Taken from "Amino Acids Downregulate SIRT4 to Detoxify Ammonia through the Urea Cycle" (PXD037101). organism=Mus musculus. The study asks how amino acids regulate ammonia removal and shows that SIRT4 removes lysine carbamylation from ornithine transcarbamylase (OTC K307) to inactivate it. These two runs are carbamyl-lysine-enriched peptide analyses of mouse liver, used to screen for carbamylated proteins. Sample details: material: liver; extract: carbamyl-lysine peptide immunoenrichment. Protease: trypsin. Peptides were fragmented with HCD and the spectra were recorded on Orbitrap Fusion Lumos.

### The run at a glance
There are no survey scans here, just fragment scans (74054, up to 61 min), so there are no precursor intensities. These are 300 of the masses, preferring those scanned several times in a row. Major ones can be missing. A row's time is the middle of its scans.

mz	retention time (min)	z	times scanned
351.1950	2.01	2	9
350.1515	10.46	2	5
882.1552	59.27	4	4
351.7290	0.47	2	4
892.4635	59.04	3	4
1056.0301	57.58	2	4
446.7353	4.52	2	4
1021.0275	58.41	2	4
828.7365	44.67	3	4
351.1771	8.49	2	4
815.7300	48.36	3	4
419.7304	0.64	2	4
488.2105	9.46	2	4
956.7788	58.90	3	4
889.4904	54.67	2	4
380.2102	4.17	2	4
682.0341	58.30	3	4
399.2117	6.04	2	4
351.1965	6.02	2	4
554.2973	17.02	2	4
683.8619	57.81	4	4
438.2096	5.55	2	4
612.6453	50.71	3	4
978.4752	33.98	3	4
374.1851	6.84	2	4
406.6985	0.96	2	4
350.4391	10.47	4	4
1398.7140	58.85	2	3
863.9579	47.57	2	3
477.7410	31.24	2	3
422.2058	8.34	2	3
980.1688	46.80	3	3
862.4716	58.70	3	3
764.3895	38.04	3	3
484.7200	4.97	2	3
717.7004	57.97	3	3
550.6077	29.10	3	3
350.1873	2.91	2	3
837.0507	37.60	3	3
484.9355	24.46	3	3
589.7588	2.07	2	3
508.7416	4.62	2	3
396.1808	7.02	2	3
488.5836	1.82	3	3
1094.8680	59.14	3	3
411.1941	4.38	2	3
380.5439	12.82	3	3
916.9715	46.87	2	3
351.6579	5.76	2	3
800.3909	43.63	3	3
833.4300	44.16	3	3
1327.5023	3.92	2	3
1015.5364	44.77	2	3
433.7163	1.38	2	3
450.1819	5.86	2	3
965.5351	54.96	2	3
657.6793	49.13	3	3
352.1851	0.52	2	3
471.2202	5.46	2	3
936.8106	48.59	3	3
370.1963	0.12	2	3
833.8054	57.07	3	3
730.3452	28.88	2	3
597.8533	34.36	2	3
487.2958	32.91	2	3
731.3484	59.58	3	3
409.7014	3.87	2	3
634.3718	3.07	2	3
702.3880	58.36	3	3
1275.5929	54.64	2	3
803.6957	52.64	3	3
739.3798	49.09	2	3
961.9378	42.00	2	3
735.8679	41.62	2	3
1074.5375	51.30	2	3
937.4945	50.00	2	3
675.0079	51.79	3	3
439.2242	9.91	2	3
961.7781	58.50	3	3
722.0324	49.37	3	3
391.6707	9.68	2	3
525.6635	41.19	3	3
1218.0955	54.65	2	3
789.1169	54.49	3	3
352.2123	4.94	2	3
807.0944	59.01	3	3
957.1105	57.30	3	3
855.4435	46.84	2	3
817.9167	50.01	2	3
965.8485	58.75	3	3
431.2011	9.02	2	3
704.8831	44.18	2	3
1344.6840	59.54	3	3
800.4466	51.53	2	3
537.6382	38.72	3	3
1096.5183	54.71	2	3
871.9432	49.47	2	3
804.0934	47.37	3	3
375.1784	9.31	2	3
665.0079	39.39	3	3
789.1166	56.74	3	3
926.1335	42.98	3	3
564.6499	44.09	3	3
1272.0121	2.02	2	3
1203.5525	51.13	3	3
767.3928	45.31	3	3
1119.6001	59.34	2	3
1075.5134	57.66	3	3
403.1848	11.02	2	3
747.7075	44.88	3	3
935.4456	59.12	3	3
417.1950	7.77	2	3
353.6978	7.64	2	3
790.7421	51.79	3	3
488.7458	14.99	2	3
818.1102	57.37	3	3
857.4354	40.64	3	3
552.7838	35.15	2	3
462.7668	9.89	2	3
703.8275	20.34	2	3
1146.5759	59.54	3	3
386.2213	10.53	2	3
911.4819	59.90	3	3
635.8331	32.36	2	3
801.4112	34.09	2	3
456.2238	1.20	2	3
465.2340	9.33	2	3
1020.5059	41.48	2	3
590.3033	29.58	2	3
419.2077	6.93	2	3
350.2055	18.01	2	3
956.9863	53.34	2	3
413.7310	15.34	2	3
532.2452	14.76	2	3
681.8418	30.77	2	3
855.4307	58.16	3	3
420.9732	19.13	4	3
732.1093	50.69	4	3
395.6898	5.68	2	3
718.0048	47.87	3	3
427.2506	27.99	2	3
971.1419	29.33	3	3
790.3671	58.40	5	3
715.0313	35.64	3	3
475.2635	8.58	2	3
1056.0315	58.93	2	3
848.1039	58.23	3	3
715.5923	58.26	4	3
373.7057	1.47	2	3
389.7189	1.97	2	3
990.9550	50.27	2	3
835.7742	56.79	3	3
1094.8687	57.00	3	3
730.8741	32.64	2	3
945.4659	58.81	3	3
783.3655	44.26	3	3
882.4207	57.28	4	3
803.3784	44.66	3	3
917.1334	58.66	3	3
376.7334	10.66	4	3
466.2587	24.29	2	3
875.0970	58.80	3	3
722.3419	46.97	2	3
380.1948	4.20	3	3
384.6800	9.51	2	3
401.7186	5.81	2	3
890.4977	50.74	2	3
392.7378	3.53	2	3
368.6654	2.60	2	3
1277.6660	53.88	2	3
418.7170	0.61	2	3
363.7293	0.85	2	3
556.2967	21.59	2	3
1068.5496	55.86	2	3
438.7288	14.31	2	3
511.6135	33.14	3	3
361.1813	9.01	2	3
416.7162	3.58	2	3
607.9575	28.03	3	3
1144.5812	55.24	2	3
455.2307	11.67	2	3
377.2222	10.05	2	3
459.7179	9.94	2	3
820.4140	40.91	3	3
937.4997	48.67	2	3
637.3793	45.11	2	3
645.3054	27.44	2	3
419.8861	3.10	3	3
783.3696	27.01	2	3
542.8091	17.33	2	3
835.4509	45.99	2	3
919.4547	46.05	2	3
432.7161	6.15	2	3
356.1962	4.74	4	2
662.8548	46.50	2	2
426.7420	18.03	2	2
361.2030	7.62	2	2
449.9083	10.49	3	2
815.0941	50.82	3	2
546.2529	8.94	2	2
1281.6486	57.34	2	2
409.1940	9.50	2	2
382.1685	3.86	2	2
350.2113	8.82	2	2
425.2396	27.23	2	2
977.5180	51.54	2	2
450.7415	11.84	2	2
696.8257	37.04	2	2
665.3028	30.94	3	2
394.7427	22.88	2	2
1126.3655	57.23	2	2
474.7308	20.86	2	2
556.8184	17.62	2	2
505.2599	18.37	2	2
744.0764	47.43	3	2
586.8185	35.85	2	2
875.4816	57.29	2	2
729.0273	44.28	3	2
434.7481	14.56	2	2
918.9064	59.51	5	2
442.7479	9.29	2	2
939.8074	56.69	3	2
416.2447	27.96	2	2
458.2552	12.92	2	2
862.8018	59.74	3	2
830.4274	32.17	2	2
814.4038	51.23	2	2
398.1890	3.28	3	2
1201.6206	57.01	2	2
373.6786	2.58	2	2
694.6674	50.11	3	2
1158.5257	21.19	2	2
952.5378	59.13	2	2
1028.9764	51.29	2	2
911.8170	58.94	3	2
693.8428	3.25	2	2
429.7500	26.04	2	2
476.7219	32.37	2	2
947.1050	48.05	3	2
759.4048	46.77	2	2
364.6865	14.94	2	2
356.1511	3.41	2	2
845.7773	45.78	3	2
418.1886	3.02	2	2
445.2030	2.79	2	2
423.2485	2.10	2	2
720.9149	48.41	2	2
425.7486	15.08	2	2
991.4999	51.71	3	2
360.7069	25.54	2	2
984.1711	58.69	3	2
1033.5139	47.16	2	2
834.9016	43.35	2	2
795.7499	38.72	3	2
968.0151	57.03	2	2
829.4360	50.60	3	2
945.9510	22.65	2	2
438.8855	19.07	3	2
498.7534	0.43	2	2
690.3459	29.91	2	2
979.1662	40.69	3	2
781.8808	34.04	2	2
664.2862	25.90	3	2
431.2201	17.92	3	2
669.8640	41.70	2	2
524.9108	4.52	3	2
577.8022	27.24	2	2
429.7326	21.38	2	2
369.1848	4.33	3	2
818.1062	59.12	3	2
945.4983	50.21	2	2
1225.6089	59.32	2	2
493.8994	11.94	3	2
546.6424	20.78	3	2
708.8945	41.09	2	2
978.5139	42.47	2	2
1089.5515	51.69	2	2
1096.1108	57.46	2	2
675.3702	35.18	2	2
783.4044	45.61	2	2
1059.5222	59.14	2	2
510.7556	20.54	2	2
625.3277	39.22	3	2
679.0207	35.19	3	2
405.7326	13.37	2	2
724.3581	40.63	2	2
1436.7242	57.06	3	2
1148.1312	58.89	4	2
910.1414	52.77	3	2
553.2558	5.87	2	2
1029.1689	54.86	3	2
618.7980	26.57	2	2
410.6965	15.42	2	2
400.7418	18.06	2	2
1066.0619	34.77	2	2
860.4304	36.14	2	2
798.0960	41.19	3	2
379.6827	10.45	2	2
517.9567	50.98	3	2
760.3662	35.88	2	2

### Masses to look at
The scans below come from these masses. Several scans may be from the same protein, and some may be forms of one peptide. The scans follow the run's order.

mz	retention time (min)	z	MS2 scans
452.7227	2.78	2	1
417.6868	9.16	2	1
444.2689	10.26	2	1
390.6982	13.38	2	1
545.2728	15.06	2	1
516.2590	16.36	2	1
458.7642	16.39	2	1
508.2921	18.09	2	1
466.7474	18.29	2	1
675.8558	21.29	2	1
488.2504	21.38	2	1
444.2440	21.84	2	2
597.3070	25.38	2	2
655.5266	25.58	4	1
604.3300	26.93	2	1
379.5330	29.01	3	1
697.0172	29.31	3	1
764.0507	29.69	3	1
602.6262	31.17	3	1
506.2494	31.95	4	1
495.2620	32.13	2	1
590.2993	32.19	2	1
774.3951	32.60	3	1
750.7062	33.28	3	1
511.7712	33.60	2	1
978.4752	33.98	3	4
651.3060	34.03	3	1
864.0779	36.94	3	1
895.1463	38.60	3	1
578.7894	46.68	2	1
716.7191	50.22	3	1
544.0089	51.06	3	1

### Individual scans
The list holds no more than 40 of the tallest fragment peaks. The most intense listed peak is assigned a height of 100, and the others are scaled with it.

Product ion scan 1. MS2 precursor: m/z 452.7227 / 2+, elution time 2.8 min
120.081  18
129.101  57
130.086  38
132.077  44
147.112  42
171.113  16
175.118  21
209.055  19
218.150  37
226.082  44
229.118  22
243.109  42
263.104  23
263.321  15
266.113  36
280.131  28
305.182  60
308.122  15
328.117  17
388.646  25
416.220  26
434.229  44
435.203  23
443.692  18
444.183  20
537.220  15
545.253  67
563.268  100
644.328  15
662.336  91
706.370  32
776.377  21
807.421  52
Proposed sequence: NQVEESAK
Probability: 99%
Source protein: Sarcolemmal membrane-associated protein (Slmap, Q3URD3)
Assigned peaks: y1-18 (129.10), y1-17 (130.09), y1 (147.11), y2 (218.15), b2-17 (226.08), internal-VE (229.12), b2 (243.11), y3 (305.18), y4 (434.23), y5-18 (545.25), y5 (563.27), y6-18 (644.33), y6 (662.34)

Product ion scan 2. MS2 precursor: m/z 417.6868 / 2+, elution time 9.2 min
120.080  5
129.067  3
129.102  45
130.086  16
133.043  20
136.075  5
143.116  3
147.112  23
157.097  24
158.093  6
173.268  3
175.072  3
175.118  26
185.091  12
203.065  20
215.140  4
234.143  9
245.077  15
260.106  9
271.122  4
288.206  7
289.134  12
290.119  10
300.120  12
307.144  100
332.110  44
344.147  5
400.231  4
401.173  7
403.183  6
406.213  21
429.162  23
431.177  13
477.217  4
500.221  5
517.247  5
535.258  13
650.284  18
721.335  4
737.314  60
Proposed sequence: PSDEVC[+57.0215]K
Probability: 99%
Source protein: Cystathionine beta-synthase (Cbs, Q91WT9)
Assigned peaks: y1-18 (129.10), y1-17 (130.09), imm(C(cam)) (133.04), y1 (147.11), a2 (157.10), internal-SD-28 (175.07), b2 (185.09), internal-SD (203.07), internal-DE (245.08), internal-VC[+57.0215] (260.11), y2-18 (289.13), y2-17 (290.12), b3 (300.12), y2 (307.14), internal-SDE (332.11), internal-DEV (344.15), y3 (406.21), b4 (429.16), internal-SDEV (431.18), y4-18 (517.25), y4 (535.26), y5 (650.28), y6 (737.31)

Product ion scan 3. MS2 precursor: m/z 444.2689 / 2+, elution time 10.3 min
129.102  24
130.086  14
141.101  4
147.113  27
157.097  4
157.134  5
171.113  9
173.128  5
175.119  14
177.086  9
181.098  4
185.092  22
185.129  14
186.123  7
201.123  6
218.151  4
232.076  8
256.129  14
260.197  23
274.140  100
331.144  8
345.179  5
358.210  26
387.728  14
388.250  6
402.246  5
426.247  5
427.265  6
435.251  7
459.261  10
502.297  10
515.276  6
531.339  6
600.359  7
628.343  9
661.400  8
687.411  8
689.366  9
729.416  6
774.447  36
Proposed sequence: ISK[+57.0215]NAGLK
Probability: 90%
Source protein: Cystathionine beta-synthase (Cbs, Q91WT9)
Assigned peaks: y1-18 (129.10), y1-17 (130.09), y1 (147.11), a2 (173.13), b2 (201.12), y2 (260.20), y7^2 (387.73), y4 (388.25), y5 (502.30), b6 (628.34), y6 (687.41), y7 (774.45)

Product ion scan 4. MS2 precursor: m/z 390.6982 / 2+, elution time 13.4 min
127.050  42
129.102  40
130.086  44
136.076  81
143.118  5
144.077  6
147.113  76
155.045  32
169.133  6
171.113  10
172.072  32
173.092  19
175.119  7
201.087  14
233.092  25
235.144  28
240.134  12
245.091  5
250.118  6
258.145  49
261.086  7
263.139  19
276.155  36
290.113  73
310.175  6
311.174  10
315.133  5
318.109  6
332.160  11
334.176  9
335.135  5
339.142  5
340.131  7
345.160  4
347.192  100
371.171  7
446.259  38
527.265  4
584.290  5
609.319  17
Proposed sequence: GNYVAEK
Probability: 99%
Source protein: Betaine--homocysteine S-methyltransferase 1 (Bhmt, O35490)
Assigned peaks: y1-18 (129.10), y1-17 (130.09), imm(Y) (136.08), internal-VA-28 (143.12), a2 (144.08), y1 (147.11), b2-17 (155.05), internal-VA (171.11), b2 (172.07), internal-AE-28 (173.09), internal-AE (201.09), internal-YV-28 (235.14), y2-18 (258.15), internal-YV (263.14), y2 (276.16), b3-17 (318.11), internal-YVA (334.18), b3 (335.14), y3 (347.19), y4 (446.26), y5 (609.32)

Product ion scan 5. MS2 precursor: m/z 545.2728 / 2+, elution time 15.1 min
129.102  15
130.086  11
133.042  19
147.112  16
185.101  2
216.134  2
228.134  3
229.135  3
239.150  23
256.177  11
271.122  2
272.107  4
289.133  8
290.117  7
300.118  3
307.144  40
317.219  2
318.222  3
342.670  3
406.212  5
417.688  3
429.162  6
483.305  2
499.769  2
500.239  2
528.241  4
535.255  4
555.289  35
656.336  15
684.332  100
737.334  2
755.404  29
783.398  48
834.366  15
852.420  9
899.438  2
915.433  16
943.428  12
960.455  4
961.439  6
Relative to scan 2, the neutral mass is about 255.17 Da heavier. Shared peaks include scan 2's y1, y2, y3 and y4. Shifted by that mass: that scan's b3 to 555.29 (b5 here), b4 to 684.33 (b6 here).
Proposed sequence: VRPSDEVC[+57.0215]K
Probability: 99%
Source protein: Cystathionine beta-synthase (Cbs, Q91WT9)
Assigned peaks: y1-18 (129.10), y1-17 (130.09), imm(C(cam)) (133.04), y1 (147.11), b2-17 (239.15), b2 (256.18), y2-18 (289.13), y2-17 (290.12), internal-PSD (300.12), y2 (307.14), b6^2 (342.67), y3 (406.21), y7^2 (417.69), internal-PSDE (429.16), y4 (535.26), b5 (555.29), a6 (656.34), b6 (684.33), a7 (755.40), b7 (783.40), y7 (834.37), a8 (915.43), b8 (943.43)

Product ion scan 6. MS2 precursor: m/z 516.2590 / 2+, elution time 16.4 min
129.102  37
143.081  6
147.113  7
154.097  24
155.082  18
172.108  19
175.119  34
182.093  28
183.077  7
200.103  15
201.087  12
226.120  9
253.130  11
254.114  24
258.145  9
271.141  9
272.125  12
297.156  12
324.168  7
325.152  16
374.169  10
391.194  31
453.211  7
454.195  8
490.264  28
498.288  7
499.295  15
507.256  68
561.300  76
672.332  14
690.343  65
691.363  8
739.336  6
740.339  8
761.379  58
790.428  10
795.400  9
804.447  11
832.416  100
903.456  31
Proposed sequence: QAAAEAVSER
Probability: 99%
Source protein: Sarcolemmal membrane-associated protein (Slmap, Q3URD3)
Assigned peaks: internal-AA (143.08), a2 (172.11), y1 (175.12), b2-18 (182.09), b2-17 (183.08), b2 (200.10), internal-AE (201.09), b3-18 (253.13), b3-17 (254.11), internal-AVS (258.15), b3 (271.14), internal-AAE (272.13), b4-18 (324.17), b4-17 (325.15), y3-17 (374.17), y3 (391.19), b5-18 (453.21), b5-17 (454.20), y4 (490.26), p-18^2 (507.26), y5 (561.30), y6-18 (672.33), y6 (690.34), y7 (761.38), y8 (832.42), y9 (903.46)

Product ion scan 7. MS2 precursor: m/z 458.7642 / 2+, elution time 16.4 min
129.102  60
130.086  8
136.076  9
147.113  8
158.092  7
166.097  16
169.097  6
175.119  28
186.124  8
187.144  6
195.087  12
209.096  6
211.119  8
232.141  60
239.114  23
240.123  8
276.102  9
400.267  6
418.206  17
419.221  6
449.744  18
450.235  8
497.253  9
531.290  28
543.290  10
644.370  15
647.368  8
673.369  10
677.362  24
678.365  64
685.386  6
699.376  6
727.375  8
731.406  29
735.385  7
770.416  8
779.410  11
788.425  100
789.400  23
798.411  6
Proposed sequence: KGSLLADGR
Probability: 99%
Source protein: Ceruloplasmin (Cp, Q61147)
Assigned peaks: y1-17 (158.09), b2-17 (169.10), y1 (175.12), b2 (186.12), y2 (232.14), y4 (418.21), y5 (531.29), y6 (644.37), b7 (685.39), y7 (731.41), y8-18 (770.42), y8 (788.43)

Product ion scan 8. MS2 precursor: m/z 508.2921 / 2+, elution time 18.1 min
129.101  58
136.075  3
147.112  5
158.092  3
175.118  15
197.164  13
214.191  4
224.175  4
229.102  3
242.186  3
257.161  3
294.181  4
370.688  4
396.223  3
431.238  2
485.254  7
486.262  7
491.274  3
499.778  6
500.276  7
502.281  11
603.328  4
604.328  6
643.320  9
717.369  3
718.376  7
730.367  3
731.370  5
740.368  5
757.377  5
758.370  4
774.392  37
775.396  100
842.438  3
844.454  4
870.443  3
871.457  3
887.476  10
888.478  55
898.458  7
Proposed sequence: KIGNTPMVR
Probability: 99%
Source protein: Cystathionine beta-synthase (Cbs, Q91WT9)
Assigned peaks: y1-17 (158.09), y1 (175.12), a2 (214.19), b2-18 (224.18), b2 (242.19), y2-17 (257.16), b4-17 (396.22), y4-17 (485.25), p-17^2 (499.78), p-17^2 iso1 (500.28), y4 (502.28), y5 (603.33), y6 (717.37), y7 (774.39), y8-17 (870.44), y8 (887.48)

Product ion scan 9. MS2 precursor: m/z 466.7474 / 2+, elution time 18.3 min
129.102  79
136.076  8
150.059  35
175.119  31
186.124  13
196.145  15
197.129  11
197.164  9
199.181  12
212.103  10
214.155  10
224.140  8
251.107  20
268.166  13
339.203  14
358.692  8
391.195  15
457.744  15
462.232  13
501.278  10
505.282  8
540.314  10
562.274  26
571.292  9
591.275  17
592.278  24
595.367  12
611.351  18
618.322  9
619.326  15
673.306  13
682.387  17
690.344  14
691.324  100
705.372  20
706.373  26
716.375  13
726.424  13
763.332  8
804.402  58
Proposed sequence: ASGKPVAATM
Probability: 80%
Source protein: Betaine--homocysteine S-methyltransferase 1 (Bhmt, O35490), if the peptide is right
Assigned peaks: y1 (150.06), y2 (251.11), p-18^2 (457.74), b6 (540.31), y6-18 (571.29), b7 (611.35), b8 (682.39)

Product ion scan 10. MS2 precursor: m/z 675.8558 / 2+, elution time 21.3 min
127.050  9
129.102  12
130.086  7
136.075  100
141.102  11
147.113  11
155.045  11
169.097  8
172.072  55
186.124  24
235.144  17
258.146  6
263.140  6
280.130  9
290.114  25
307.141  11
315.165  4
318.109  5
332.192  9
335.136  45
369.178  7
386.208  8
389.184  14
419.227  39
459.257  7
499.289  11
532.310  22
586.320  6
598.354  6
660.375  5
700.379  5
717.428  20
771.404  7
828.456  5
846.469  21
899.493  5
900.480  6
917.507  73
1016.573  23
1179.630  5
Against scan 4, this peptide measures about 570.32 Da heavier. Shared peaks include scan 4's b2, b3 and y1. Shifted by that mass: that scan's y2 to 846.47 (y7 here), y3 to 917.51 (y8 here), y4 to 1016.57 (y9 here), y5 to 1179.63 (y10 here).
Proposed sequence: GNYVAEK[+57.0215]ISGQK
Probability: 75%
Source protein: Betaine--homocysteine S-methyltransferase 1 (Bhmt, O35490), if the peptide is right
Assigned peaks: y1-18 (129.10), y1-17 (130.09), imm(Y) (136.08), y1 (147.11), b2-17 (155.05), b2 (172.07), internal-YV-28 (235.14), y2-17 (258.15), internal-YV (263.14), a3 (307.14), y3-17 (315.17), b3-17 (318.11), y3 (332.19), b3 (335.14), y4 (419.23), y8^2 (459.26), internal-AEK[+57.0215]I (499.29), y5 (532.31), y6 (717.43), y7-18 (828.46), y7 (846.47), y8-18 (899.49), y8-17 (900.48), y8 (917.51), y9 (1016.57), y10 (1179.63)

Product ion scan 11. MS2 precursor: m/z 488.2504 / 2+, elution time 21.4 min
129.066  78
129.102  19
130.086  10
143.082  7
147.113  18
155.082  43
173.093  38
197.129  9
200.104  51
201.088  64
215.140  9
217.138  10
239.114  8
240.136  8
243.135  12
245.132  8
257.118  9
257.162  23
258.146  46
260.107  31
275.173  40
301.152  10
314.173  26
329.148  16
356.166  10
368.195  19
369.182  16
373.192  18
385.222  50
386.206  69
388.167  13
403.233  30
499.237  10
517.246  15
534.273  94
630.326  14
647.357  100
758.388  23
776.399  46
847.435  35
Proposed sequence: GAAELMQQK
Probability: 99%
Source protein: Betaine--homocysteine S-methyltransferase 1 (Bhmt, O35490)
Assigned peaks: b2 (129.07), y1-18 (129.10), y1-17 (130.09), internal-AA (143.08), y1 (147.11), internal-AE-28 (173.09), b3 (200.10), internal-AE (201.09), internal-EL-28 (215.14), internal-LM-28 (217.14), internal-EL (243.14), internal-LM (245.13), y2-18 (257.16), y2-17 (258.15), internal-MQ (260.11), y2 (275.17), a4 (301.15), internal-AEL (314.17), b4 (329.15), internal-LMQ (373.19), y3-18 (385.22), y3-17 (386.21), internal-MQQ (388.17), y3 (403.23), y4-17 (517.25), y4 (534.27), y5-17 (630.33), y5 (647.36), y6-18 (758.39), y6 (776.40), y7 (847.44)

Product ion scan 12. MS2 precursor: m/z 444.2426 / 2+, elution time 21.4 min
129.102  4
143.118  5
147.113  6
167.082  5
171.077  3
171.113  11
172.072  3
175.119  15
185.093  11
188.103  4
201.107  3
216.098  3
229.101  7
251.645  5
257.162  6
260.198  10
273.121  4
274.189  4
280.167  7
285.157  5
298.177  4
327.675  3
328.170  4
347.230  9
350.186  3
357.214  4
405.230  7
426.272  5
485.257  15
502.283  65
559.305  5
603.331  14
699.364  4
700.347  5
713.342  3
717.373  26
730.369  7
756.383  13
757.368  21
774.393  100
Compared with scan 8, this peptide measures about 128.10 Da lighter. Recurring here: scan 8's y1, y4, y5, y6 and y7.
Proposed sequence: IGNTPMVR
Probability: 99%
Source protein: Cystathionine beta-synthase (Cbs, Q91WT9)
Assigned peaks: a2 (143.12), b2 (171.11), internal-GN (172.07), y1 (175.12), internal-NT-28 (188.10), internal-PM-28 (201.11), internal-NT (216.10), internal-PM (229.10), y4^2 (251.65), a3 (257.16), internal-GNT (273.12), y2 (274.19), b3 (285.16), internal-PMV (328.17), y6-18^2 (350.19), y3 (405.23), y4-17 (485.26), y4 (502.28), y5 (603.33), y6-18 (699.36), y6-17 (700.35), y6 (717.37), y7-18 (756.38), y7-17 (757.37), y7 (774.39)

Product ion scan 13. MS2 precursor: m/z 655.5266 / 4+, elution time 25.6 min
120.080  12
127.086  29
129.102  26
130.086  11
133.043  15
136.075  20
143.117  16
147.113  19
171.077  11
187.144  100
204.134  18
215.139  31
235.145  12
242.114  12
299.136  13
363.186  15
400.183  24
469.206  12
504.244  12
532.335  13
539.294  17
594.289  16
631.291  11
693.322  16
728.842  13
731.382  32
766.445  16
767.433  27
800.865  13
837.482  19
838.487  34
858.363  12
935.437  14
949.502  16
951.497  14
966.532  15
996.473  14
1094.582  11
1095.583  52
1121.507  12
Proposed sequence: [+57.0215]-PSGTSQC[+57.0215]EDGSAGGFQHLDMHSEK
Probability: 40%
Source protein: Cystathionine beta-synthase (Cbs, Q91WT9), if the peptide is right
Assigned peaks: imm(F) (120.08), a1 (127.09), y1-18 (129.10), y1-17 (130.09), imm(C(cam)) (133.04), y1 (147.11), b2 (242.11), b3 (299.14), y3 (363.19), b4 (400.18), b5-18 (469.21), y5 (631.29), y12^2 (693.32), y13^2 (728.84), y15^2 (800.87), y16^2 (858.36), y8 (996.47)

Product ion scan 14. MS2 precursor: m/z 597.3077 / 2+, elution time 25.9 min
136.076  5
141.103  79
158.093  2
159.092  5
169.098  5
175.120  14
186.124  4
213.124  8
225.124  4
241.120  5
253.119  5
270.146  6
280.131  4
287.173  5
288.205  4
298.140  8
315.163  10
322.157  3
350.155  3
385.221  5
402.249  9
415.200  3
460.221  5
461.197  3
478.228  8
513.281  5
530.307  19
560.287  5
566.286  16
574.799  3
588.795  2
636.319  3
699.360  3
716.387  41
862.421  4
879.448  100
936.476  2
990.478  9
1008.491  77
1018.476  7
Proposed sequence: [+57.0215]-KEYWQNLR
Probability: 55%
Lower-ranked matches: K[+57.0215]EYWQNLR (35%)
Source protein: Betaine--homocysteine S-methyltransferase 1 (Bhmt, O35490)
Assigned peaks, assuming the first: imm(Y) (136.08), y1-17 (158.09), imm(W) (159.09), y1 (175.12), b1 (186.12), a2 (287.17), y2 (288.21), b2-17 (298.14), b2 (315.16), y3-17 (385.22), y3 (402.25), b3-18 (460.22), b3-17 (461.20), b3 (478.23), y4-17 (513.28), y4 (530.31), p-17^2 (588.80), y5-17 (699.36), y5 (716.39), y6-17 (862.42), y6 (879.45), y7-18 (990.48), y7 (1008.49)

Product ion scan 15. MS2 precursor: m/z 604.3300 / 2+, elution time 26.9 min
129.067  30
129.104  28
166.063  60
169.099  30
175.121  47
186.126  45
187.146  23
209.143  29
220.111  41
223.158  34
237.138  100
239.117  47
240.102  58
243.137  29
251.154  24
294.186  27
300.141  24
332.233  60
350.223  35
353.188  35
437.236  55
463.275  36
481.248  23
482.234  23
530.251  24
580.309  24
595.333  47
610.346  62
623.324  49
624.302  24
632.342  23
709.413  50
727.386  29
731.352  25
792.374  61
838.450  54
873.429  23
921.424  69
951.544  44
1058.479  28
Proposed sequence: QQLEVFMK[+57.0215]K
Probability: 65%
Lower-ranked matches: QQLEVFMKK[+57.0215] (10%)
Source protein: Betaine--homocysteine S-methyltransferase 1 (Bhmt, O35490), if the peptide is right
Assigned peaks, assuming the first: y1-18 (129.10), b2-18 (239.12), b2-17 (240.10), y2 (332.23), b3-17 (353.19), y3 (463.28), b4-18 (481.25), b4-17 (482.23), p-18^2 (595.33), y4 (610.35), y5 (709.41), b6-18 (727.39), y7 (951.54)

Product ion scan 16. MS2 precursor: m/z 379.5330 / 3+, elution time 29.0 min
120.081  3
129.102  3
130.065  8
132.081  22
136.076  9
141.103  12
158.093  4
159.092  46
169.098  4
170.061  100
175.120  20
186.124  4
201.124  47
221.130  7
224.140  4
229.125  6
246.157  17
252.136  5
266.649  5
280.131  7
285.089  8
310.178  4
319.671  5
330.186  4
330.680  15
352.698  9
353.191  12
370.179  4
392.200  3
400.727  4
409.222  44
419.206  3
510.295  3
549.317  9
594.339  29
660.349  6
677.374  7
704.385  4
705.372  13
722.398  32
Proposed sequence: WDIQK[+57.0215]YAR
Probability: 90%
Source protein: Betaine--homocysteine S-methyltransferase 1 (Bhmt, O35490) (or a close relative)
Assigned peaks: imm(Y) (136.08), y1-17 (158.09), imm(W) (159.09), y1 (175.12), y2 (246.16), y5-17^2 (353.19), y3 (409.22), y4 (594.34), y5-17 (705.37), y5 (722.40)

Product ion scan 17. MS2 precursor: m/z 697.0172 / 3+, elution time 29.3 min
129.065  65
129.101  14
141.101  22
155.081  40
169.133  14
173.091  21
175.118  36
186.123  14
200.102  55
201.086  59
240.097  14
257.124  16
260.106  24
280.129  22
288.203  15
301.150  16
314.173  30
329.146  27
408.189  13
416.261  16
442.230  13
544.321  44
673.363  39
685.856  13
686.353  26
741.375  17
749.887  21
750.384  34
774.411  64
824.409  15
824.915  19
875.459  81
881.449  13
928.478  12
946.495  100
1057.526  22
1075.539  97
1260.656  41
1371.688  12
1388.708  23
Compared with scan 11, the neutral mass is about 1113.54 Da heavier. The peaks in common include that scan's b2, b3 and b4. Shifted by that mass: that scan's y1 to 1260.66 (y10 here), y2 to 1388.71 (y11 here).
Proposed sequence: GAAELMQQK[+57.0215]EATTEQQLR
Probability: 90%
Source protein: Betaine--homocysteine S-methyltransferase 1 (Bhmt, O35490)
Assigned peaks: b2 (129.07), internal-AT-18 (155.08), internal-AT (173.09), y1 (175.12), b3 (200.10), internal-AE (201.09), internal-QQ (257.12), internal-MQ (260.11), y2 (288.20), a4 (301.15), internal-AEL (314.17), b4 (329.15), y3 (416.26), b5 (442.23), y4 (544.32), y5 (673.36), y11-18^2 (685.86), y11-17^2 (686.35), y12-18^2 (749.89), y12-18^2 iso1 (750.38), y6 (774.41), y13^2 (824.41), y13^2 iso1 (824.92), y7 (875.46), y8-18 (928.48), y8 (946.50), y9-18 (1057.53), y9 (1075.54), y10 (1260.66), y11-17 (1371.69), y11 (1388.71)

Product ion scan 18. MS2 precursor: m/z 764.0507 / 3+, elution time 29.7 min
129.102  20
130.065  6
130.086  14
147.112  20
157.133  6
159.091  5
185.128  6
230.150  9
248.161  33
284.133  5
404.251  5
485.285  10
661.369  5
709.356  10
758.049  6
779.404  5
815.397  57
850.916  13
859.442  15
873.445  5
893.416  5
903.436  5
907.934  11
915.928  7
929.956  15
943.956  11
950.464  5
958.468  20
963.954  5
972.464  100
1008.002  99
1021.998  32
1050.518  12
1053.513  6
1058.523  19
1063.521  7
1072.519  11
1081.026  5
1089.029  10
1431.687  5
Proposed sequence: IASGRPYNPSMSRPDAWGVTK
Probability: 99%
Source protein: Betaine--homocysteine S-methyltransferase 1 (Bhmt, O35490)
Assigned peaks: y1-18 (129.10), y1-17 (130.09), y1 (147.11), a2 (157.13), imm(W) (159.09), b2 (185.13), y2-18 (230.15), y2 (248.16), y4 (404.25), b5 (485.29), y6 (661.37), b13^2 (709.36), p-18^3 (758.05), b15^2 (815.40), b16^2 (850.92), b8 (859.44), y8 (873.45), y16^2 (903.44), b17^2 (943.96), b18-17^2 (963.95), b18^2 (972.46), b19^2 (1022.00), y19^2 (1053.51), b20-18^2 (1063.52), b20^2 (1072.52), y20^2 (1089.03), y13 (1431.69)

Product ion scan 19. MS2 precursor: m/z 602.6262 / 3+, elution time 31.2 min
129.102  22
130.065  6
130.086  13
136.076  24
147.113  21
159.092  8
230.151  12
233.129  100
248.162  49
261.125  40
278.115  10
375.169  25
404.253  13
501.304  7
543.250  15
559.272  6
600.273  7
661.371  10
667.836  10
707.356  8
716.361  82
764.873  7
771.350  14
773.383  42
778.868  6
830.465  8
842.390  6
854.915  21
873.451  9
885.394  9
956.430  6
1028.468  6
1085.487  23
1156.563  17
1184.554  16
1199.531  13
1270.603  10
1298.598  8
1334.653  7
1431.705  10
Relative to scan 18, the neutral mass is about 484.27 Da lighter. Shared peaks include that scan's y1, y2, y4, y6, y8 and y13. Moved by the same mass: scan 18's b8 to 375.17 (b3 here).
Proposed sequence: PYNPSMSRPDAWGVTK
Probability: 99%
Source protein: Betaine--homocysteine S-methyltransferase 1 (Bhmt, O35490)
Assigned peaks: y1-18 (129.10), y1-17 (130.09), imm(Y) (136.08), y1 (147.11), imm(W) (159.09), y2-18 (230.15), a2 (233.13), y2 (248.16), b2 (261.13), internal-YN (278.12), b3 (375.17), y4 (404.25), internal-PSMSR (559.27), y6 (661.37), y12^2 (667.84), y13-18^2 (707.36), y13^2 (716.36), y14-17^2 (764.87), b14-17^2 (771.35), y14^2 (773.38), y15^2 (854.92), y8 (873.45), b11-17 (1199.53), y12 (1334.65), y13 (1431.71)

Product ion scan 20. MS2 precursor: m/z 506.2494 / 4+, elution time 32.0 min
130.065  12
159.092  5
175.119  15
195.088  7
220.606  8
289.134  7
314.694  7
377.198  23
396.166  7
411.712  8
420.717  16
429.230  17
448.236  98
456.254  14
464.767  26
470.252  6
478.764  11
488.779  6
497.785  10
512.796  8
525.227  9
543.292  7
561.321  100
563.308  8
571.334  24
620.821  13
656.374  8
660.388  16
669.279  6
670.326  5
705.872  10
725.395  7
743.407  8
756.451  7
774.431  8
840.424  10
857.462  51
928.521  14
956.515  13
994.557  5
Proposed sequence: HGSWGSGLDMHTK[+57.0215]PWIR
Probability: 75%
Source protein: Betaine--homocysteine S-methyltransferase 1 (Bhmt, O35490), if the peptide is right
Assigned peaks: imm(W) (159.09), y1 (175.12), b2 (195.09), y7-18^2 (488.78), y7^2 (497.79), b5 (525.23), y8^2 (563.31), y4 (571.33), y9^2 (620.82), b7 (669.28), y11^2 (705.87), y5 (756.45), y7 (994.56)

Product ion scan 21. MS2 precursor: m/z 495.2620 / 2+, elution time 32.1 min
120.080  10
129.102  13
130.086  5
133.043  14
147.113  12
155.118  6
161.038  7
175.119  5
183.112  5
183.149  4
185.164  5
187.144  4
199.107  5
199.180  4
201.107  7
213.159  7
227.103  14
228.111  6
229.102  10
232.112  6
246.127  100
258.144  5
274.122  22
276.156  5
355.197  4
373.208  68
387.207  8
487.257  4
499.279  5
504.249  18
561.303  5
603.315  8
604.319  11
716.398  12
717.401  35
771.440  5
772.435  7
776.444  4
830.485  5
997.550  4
Proposed sequence: C[+57.0215]IIVMPEK
Probability: 99%
Source protein: Cystathionine beta-synthase (Cbs, Q91WT9)
Assigned peaks: y1-18 (129.10), y1-17 (130.09), a1 (133.04), y1 (147.11), internal-IV-28 (185.16), internal-PE-28 (199.11), internal-MP-28 (201.11), internal-IV (213.16), internal-PE (227.10), internal-MP (229.10), a2 (246.13), y2-18 (258.14), b2 (274.12), y2 (276.16), y3-18 (355.20), y3 (373.21), b3 (387.21), y4 (504.25), y5 (603.32), y6 (716.40)

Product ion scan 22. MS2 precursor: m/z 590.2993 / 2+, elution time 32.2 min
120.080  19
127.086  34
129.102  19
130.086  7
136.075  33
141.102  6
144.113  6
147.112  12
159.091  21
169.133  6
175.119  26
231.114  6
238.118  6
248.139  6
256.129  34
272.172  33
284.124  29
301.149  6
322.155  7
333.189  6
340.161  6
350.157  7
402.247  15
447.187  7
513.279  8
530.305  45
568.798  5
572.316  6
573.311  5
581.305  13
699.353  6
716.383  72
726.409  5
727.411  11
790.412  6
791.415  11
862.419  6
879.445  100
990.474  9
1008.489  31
Proposed sequence: K[+43.0058]EYWQNLR
Probability: 70%
Lower-ranked matches: [+43.0058]-KEYWQNLR (20%)
Source protein: Betaine--homocysteine S-methyltransferase 1 (Bhmt, O35490)
Assigned peaks, assuming the first: imm(Y) (136.08), a1 (144.11), imm(W) (159.09), y1 (175.12), b2-17 (284.12), b2 (301.15), y3 (402.25), b3-17 (447.19), y4-17 (513.28), y4 (530.31), y5-17 (699.35), y5 (716.38), y6-17 (862.42), y6 (879.45), y7-18 (990.47), y7 (1008.49)

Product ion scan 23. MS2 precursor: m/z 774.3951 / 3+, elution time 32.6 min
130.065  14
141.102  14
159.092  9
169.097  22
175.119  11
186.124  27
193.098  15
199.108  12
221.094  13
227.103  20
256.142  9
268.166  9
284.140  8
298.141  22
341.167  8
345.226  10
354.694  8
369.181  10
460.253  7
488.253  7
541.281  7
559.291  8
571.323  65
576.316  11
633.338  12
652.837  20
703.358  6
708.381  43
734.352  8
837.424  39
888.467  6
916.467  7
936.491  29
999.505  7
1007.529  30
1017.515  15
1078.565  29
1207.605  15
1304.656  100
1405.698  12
Proposed sequence: GYVK[+57.0215]AGPWTPEAAVEHPEAVR
Probability: 70%
Source protein: Betaine--homocysteine S-methyltransferase 1 (Bhmt, O35490), if the peptide is right
Assigned peaks: imm(W) (159.09), y1 (175.12), a2 (193.10), internal-TP (199.11), b2 (221.09), internal-PE (227.10), internal-PW (284.14), internal-PEA (298.14), y3 (345.23), y6^2 (354.69), b4-17 (488.25), b5-17 (559.29), y5 (571.32), b5 (576.32), b6 (633.34), y12^2 (652.84), y13^2 (703.36), y6 (708.38), y7 (837.42), b8 (916.47), y8 (936.49), b9-18 (999.51), y9 (1007.53), b9 (1017.52), y10 (1078.57), y11 (1207.61), y12 (1304.66), y13 (1405.70)

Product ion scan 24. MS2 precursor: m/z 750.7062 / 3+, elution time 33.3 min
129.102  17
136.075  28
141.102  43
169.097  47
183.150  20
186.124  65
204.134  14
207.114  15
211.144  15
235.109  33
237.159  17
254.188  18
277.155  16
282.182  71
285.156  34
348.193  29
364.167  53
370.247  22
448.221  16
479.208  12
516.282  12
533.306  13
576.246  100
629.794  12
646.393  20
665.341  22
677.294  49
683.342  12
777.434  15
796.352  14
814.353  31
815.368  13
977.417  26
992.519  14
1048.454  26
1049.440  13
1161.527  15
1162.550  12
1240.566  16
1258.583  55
Proposed sequence: LK[+57.0215]AYLMSQPLAYHTPDC[+57.0215]GK
Probability: 55%
Lower-ranked matches: [+57.0215]-LKAYLMSQPLAYHTPDC[+57.0215]GK (15%)
Source protein: Betaine--homocysteine S-methyltransferase 1 (Bhmt, O35490), if the peptide is right
Assigned peaks, assuming the first: y1-18 (129.10), imm(Y) (136.08), b2-18^2 (141.10), internal-PL-28 (183.15), y2-18 (186.12), y2 (204.13), internal-AY-28 (207.11), internal-PL (211.14), internal-AY (235.11), internal-YL (277.16), b2-17 (282.18), internal-AYL (348.19), y3 (364.17), b3 (370.25), b4-17 (516.28), b4 (533.31), y5 (576.25), y11^2 (629.79), b5 (646.39), y6 (677.29), b6 (777.43), y7 (814.35), y8 (977.42), b8 (992.52), y9 (1048.45), y10 (1161.53), y11 (1258.58)

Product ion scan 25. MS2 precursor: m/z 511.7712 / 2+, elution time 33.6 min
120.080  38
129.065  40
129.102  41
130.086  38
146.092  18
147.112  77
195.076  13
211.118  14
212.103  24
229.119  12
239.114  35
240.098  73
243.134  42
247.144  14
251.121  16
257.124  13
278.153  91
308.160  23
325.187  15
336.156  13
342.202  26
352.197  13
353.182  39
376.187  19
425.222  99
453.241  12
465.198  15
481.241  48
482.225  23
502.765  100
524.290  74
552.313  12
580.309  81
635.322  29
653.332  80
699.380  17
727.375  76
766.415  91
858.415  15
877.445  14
Proposed sequence: QQLEVFMK
Probability: 99%
Source protein: Betaine--homocysteine S-methyltransferase 1 (Bhmt, O35490)
Assigned peaks: imm(F) (120.08), y1-18 (129.10), y1-17 (130.09), y1 (147.11), internal-EV (229.12), b2-18 (239.11), b2-17 (240.10), internal-LE (243.13), internal-VF (247.14), b2 (257.12), y2 (278.15), internal-LEV (342.20), b3-18 (352.20), b3-17 (353.18), internal-EVF (376.19), y3 (425.22), b4-18 (481.24), b4-17 (482.23), p-18^2 (502.77), y4 (524.29), b5-18 (580.31), y5-18 (635.32), y5 (653.33), b6-18 (727.38), y6 (766.42), b7-18 (858.42), y7-17 (877.45)

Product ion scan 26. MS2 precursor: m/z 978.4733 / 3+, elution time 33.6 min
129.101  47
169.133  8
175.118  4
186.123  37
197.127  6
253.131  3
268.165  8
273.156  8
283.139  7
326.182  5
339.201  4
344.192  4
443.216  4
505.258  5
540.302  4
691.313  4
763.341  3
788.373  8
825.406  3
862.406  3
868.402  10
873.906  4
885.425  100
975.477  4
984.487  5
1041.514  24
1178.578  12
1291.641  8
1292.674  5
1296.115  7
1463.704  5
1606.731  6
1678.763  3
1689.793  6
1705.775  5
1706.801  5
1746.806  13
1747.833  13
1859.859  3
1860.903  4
Proposed sequence: ASGKPVAATMC[+57.0215]IGPEGDLHGVPPGEC[+57.0215]AVR
Probability: 90%
Source protein: Betaine--homocysteine S-methyltransferase 1 (Bhmt, O35490)
Assigned peaks: internal-PV-28 (169.13), y1 (175.12), internal-GK (186.12), internal-PV (197.13), y4^2 (253.13), internal-PVA (268.17), internal-SGK (273.16), b4-18 (326.18), internal-PVAA (339.20), b4 (344.19), y8^2 (443.22), y4 (505.26), y6 (691.31), y7 (788.37), y8-17 (868.40), y17^2 (873.91), y8 (885.43), b20^2 (975.48), y9 (984.49), y10 (1041.51), y11 (1178.58), y12 (1291.64), y14 (1463.70), y16 (1689.79), y17 (1746.81)

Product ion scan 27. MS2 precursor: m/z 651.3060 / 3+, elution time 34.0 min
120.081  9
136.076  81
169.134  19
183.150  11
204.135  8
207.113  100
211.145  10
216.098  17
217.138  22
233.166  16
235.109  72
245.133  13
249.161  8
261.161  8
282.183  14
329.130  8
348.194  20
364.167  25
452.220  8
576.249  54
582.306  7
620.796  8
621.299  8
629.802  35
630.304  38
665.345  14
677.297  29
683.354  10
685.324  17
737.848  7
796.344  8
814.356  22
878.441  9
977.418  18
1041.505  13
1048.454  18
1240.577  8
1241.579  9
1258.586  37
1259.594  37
Proposed sequence: AYLMSQPLAYHTPDC[+57.0215]GK
Probability: 99%
Source protein: Betaine--homocysteine S-methyltransferase 1 (Bhmt, O35490)
Assigned peaks: imm(Y) (136.08), internal-PL-28 (183.15), y2 (204.14), a2 (207.11), internal-PL (211.15), internal-SQ (216.10), internal-LM-28 (217.14), b2 (235.11), internal-LM (245.13), internal-PLA (282.18), b3 (348.19), y3 (364.17), y5 (576.25), internal-PLAYH (582.31), y11-18^2 (620.80), y11-18^2 iso1 (621.30), y11^2 (629.80), y11^2 iso1 (630.30), y6 (677.30), internal-PLAYHT (683.35), y12-17^2 (685.32), y7-18 (796.34), y7 (814.36), y8 (977.42), y9 (1048.45), y11-18 (1240.58), y11-17 (1241.58), y11 (1258.59), y11 iso1 (1259.59)

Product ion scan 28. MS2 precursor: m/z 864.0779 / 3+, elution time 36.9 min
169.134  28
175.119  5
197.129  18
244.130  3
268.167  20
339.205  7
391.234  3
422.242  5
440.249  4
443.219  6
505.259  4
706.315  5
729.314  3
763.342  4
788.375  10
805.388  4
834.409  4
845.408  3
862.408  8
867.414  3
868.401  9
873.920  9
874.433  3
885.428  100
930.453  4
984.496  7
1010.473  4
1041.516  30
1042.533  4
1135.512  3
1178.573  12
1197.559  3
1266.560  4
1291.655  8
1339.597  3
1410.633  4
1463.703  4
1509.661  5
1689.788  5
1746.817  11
Against scan 26, this peptide measures about 343.19 Da lighter. The peaks in common include that scan's y9, y10, y11, y12, y14, y16, y17 and y17^2.
Proposed sequence: PVAATMC[+57.0215]IGPEGDLHGVPPGEC[+57.0215]AVR
Probability: 99%
Source protein: Betaine--homocysteine S-methyltransferase 1 (Bhmt, O35490)
Assigned peaks: a2 (169.13), y1 (175.12), b2 (197.13), internal-AAT (244.13), b3 (268.17), b4 (339.21), b5-18 (422.24), b5 (440.25), y8^2 (443.22), y4 (505.26), y7 (788.38), y16^2 (845.41), y8-18 (867.41), y8-17 (868.40), y17^2 (873.92), y8 (885.43), y18^2 (930.45), y9 (984.50), y19^2 (1010.47), y10 (1041.52), y11 (1178.57), y23^2 (1197.56), y12 (1291.66), y14 (1463.70), y16 (1689.79), y17 (1746.82)

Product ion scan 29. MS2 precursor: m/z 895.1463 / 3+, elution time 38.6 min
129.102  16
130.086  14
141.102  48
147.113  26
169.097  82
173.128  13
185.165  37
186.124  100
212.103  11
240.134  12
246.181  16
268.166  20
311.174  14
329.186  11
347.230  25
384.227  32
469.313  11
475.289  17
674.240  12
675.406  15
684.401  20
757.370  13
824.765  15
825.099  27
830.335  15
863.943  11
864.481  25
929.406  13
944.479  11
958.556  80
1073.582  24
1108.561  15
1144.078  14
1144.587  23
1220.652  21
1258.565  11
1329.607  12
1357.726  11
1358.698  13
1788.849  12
Proposed sequence: LVK[+57.0215]AGASIVGVNC[+57.0215]HFDPSVSLQTVK
Probability: 25%
Lower-ranked matches: [+57.0215]-LVKAGASIVGVNC[+57.0215]HFDPSVSLQTVK (10%)
Source protein: Betaine--homocysteine S-methyltransferase 1 (Bhmt, O35490), if the peptide is right
Assigned peaks, assuming the first: y1-18 (129.10), y1-17 (130.09), y1 (147.11), a2 (185.17), y2 (246.18), y3 (347.23), b4 (469.31), y4 (475.29), y6 (675.41), b7 (684.40), y9 (958.56), y10 (1073.58), y11 (1220.65)

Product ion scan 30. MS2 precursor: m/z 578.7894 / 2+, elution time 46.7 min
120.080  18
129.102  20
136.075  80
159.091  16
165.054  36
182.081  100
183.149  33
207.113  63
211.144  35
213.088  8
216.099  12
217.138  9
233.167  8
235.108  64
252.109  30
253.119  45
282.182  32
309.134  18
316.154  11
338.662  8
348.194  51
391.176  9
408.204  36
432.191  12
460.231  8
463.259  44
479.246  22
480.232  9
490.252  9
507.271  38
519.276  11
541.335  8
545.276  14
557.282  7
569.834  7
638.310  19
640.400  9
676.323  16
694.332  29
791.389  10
Against scan 27, this peptide measures about 795.33 Da lighter. Shared peaks include that scan's b2 and b3. Shifted by that mass: scan 27's y8 to 182.08 (y1 here), y9 to 253.12 (y2 here), y11 to 463.26 (y4 here).
Proposed sequence: AYLMSQPLAY
Probability: 99%
Source protein: Betaine--homocysteine S-methyltransferase 1 (Bhmt, O35490)
Assigned peaks: imm(Y) (136.08), y1 (182.08), internal-PL-28 (183.15), a2 (207.11), internal-PL (211.14), internal-SQ (216.10), b2 (235.11), y2 (253.12), internal-PLA (282.18), b3 (348.19), y4 (463.26), b6-18 (676.32), b6 (694.33), b7 (791.39)

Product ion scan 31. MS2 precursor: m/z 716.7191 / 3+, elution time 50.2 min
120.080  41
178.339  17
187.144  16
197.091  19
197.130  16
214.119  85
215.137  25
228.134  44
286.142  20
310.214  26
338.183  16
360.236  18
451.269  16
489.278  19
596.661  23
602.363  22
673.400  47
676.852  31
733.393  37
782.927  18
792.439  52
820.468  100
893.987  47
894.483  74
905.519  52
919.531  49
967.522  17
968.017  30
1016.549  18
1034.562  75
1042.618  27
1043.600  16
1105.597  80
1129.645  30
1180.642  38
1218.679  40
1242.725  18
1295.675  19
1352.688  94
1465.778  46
Proposed sequence: LNAGEVVIGDGGFVFALEK[+57.0215]R
Probability: 75%
Source protein: Betaine--homocysteine S-methyltransferase 1 (Bhmt, O35490), if the peptide is right
Assigned peaks: imm(F) (120.08), b2 (228.13), internal-GEV (286.14), b4-18 (338.18), y2 (360.24), y7-18^2 (451.27), y3 (489.28), y4 (602.36), y5 (673.40), y12^2 (676.85), y13^2 (733.39), y14^2 (782.93), y6 (820.47), y7 (919.53), y10 (1180.64), y11 (1295.68), y12 (1352.69), y13 (1465.78)

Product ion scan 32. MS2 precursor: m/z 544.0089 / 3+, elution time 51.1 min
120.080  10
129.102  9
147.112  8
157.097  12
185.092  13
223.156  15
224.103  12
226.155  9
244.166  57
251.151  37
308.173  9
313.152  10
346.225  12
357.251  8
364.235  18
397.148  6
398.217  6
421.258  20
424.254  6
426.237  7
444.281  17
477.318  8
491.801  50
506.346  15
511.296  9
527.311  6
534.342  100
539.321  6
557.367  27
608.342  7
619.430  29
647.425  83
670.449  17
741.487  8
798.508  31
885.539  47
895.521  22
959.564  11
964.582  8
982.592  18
Proposed sequence: none found

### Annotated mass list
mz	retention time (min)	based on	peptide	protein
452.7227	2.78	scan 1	NQVEESAK	Slmap
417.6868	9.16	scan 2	PSDEVC[+57.0215]K	Cbs
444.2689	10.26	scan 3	ISK[+57.0215]NAGLK	Cbs
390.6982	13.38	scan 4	GNYVAEK	Bhmt
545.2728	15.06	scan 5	VRPSDEVC[+57.0215]K	Cbs
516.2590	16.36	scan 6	QAAAEAVSER	Slmap
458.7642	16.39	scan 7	KGSLLADGR	Cp
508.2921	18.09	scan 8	KIGNTPMVR	Cbs
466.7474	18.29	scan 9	ASGKPVAATM (uncertain)	Bhmt, if the peptide is right
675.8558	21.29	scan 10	GNYVAEK[+57.0215]ISGQK (uncertain)	Bhmt, if the peptide is right
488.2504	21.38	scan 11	GAAELMQQK	Bhmt
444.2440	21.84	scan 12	IGNTPMVR	Cbs
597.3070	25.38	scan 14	[+57.0215]-KEYWQNLR (site uncertain)	Bhmt
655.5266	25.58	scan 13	[+57.0215]-PSGTSQC[+57.0215]EDGSAGGFQHLDMHSEK (only a guess)	Cbs, if the peptide is right
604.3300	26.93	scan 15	QQLEVFMK[+57.0215]K (uncertain)	Bhmt, if the peptide is right
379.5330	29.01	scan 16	WDIQK[+57.0215]YAR	Bhmt (or a close relative)
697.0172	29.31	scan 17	GAAELMQQK[+57.0215]EATTEQQLR	Bhmt
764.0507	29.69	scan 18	IASGRPYNPSMSRPDAWGVTK	Bhmt
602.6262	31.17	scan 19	PYNPSMSRPDAWGVTK	Bhmt
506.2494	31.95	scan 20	HGSWGSGLDMHTK[+57.0215]PWIR (uncertain)	Bhmt, if the peptide is right
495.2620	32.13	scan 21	C[+57.0215]IIVMPEK	Cbs
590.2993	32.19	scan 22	K[+43.0058]EYWQNLR (site uncertain)	Bhmt
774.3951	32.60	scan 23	GYVK[+57.0215]AGPWTPEAAVEHPEAVR (uncertain)	Bhmt, if the peptide is right
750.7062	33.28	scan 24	LK[+57.0215]AYLMSQPLAYHTPDC[+57.0215]GK (uncertain)	Bhmt, if the peptide is right
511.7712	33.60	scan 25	QQLEVFMK	Bhmt
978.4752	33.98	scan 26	ASGKPVAATMC[+57.0215]IGPEGDLHGVPPGEC[+57.0215]AVR	Bhmt
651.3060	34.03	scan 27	AYLMSQPLAYHTPDC[+57.0215]GK	Bhmt
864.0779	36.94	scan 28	PVAATMC[+57.0215]IGPEGDLHGVPPGEC[+57.0215]AVR	Bhmt
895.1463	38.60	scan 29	LVK[+57.0215]AGASIVGVNC[+57.0215]HFDPSVSLQTVK (only a guess)	Bhmt, if the peptide is right
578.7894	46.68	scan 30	AYLMSQPLAY	Bhmt
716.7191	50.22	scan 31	LNAGEVVIGDGGFVFALEK[+57.0215]R (uncertain)	Bhmt, if the peptide is right
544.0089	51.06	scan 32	unassigned	-

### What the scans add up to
- Scans 1 and 6: 2 peptides of Sarcolemmal membrane-associated protein (Slmap, Q3URD3). These scans cover residues 553-560 and 606-615 of its 845 residues.
- Scans 2, 3, 5, 8, 12 and 21: 6 peptides of Cystathionine beta-synthase (Cbs, Q91WT9). These scans cover residues 80-88, 92-99, 162-169 and 469-477 of its 561 residues. Scan 13 may belong here too.
- Scans 4, 11, 14, 16, 17, 18, 19, 22, 25, 26, 27, 28 and 30: 12 peptides of Betaine--homocysteine S-methyltransferase 1 (Bhmt, O35490). These scans cover residues 87-93, 143-150, 176-204, 242-258, 279-286 and 349-395 of its 407 residues. 1 of the peptides could also come from a close relative. Scans 9, 10, 15, 20, 23, 24, 29 and 31 may belong here too.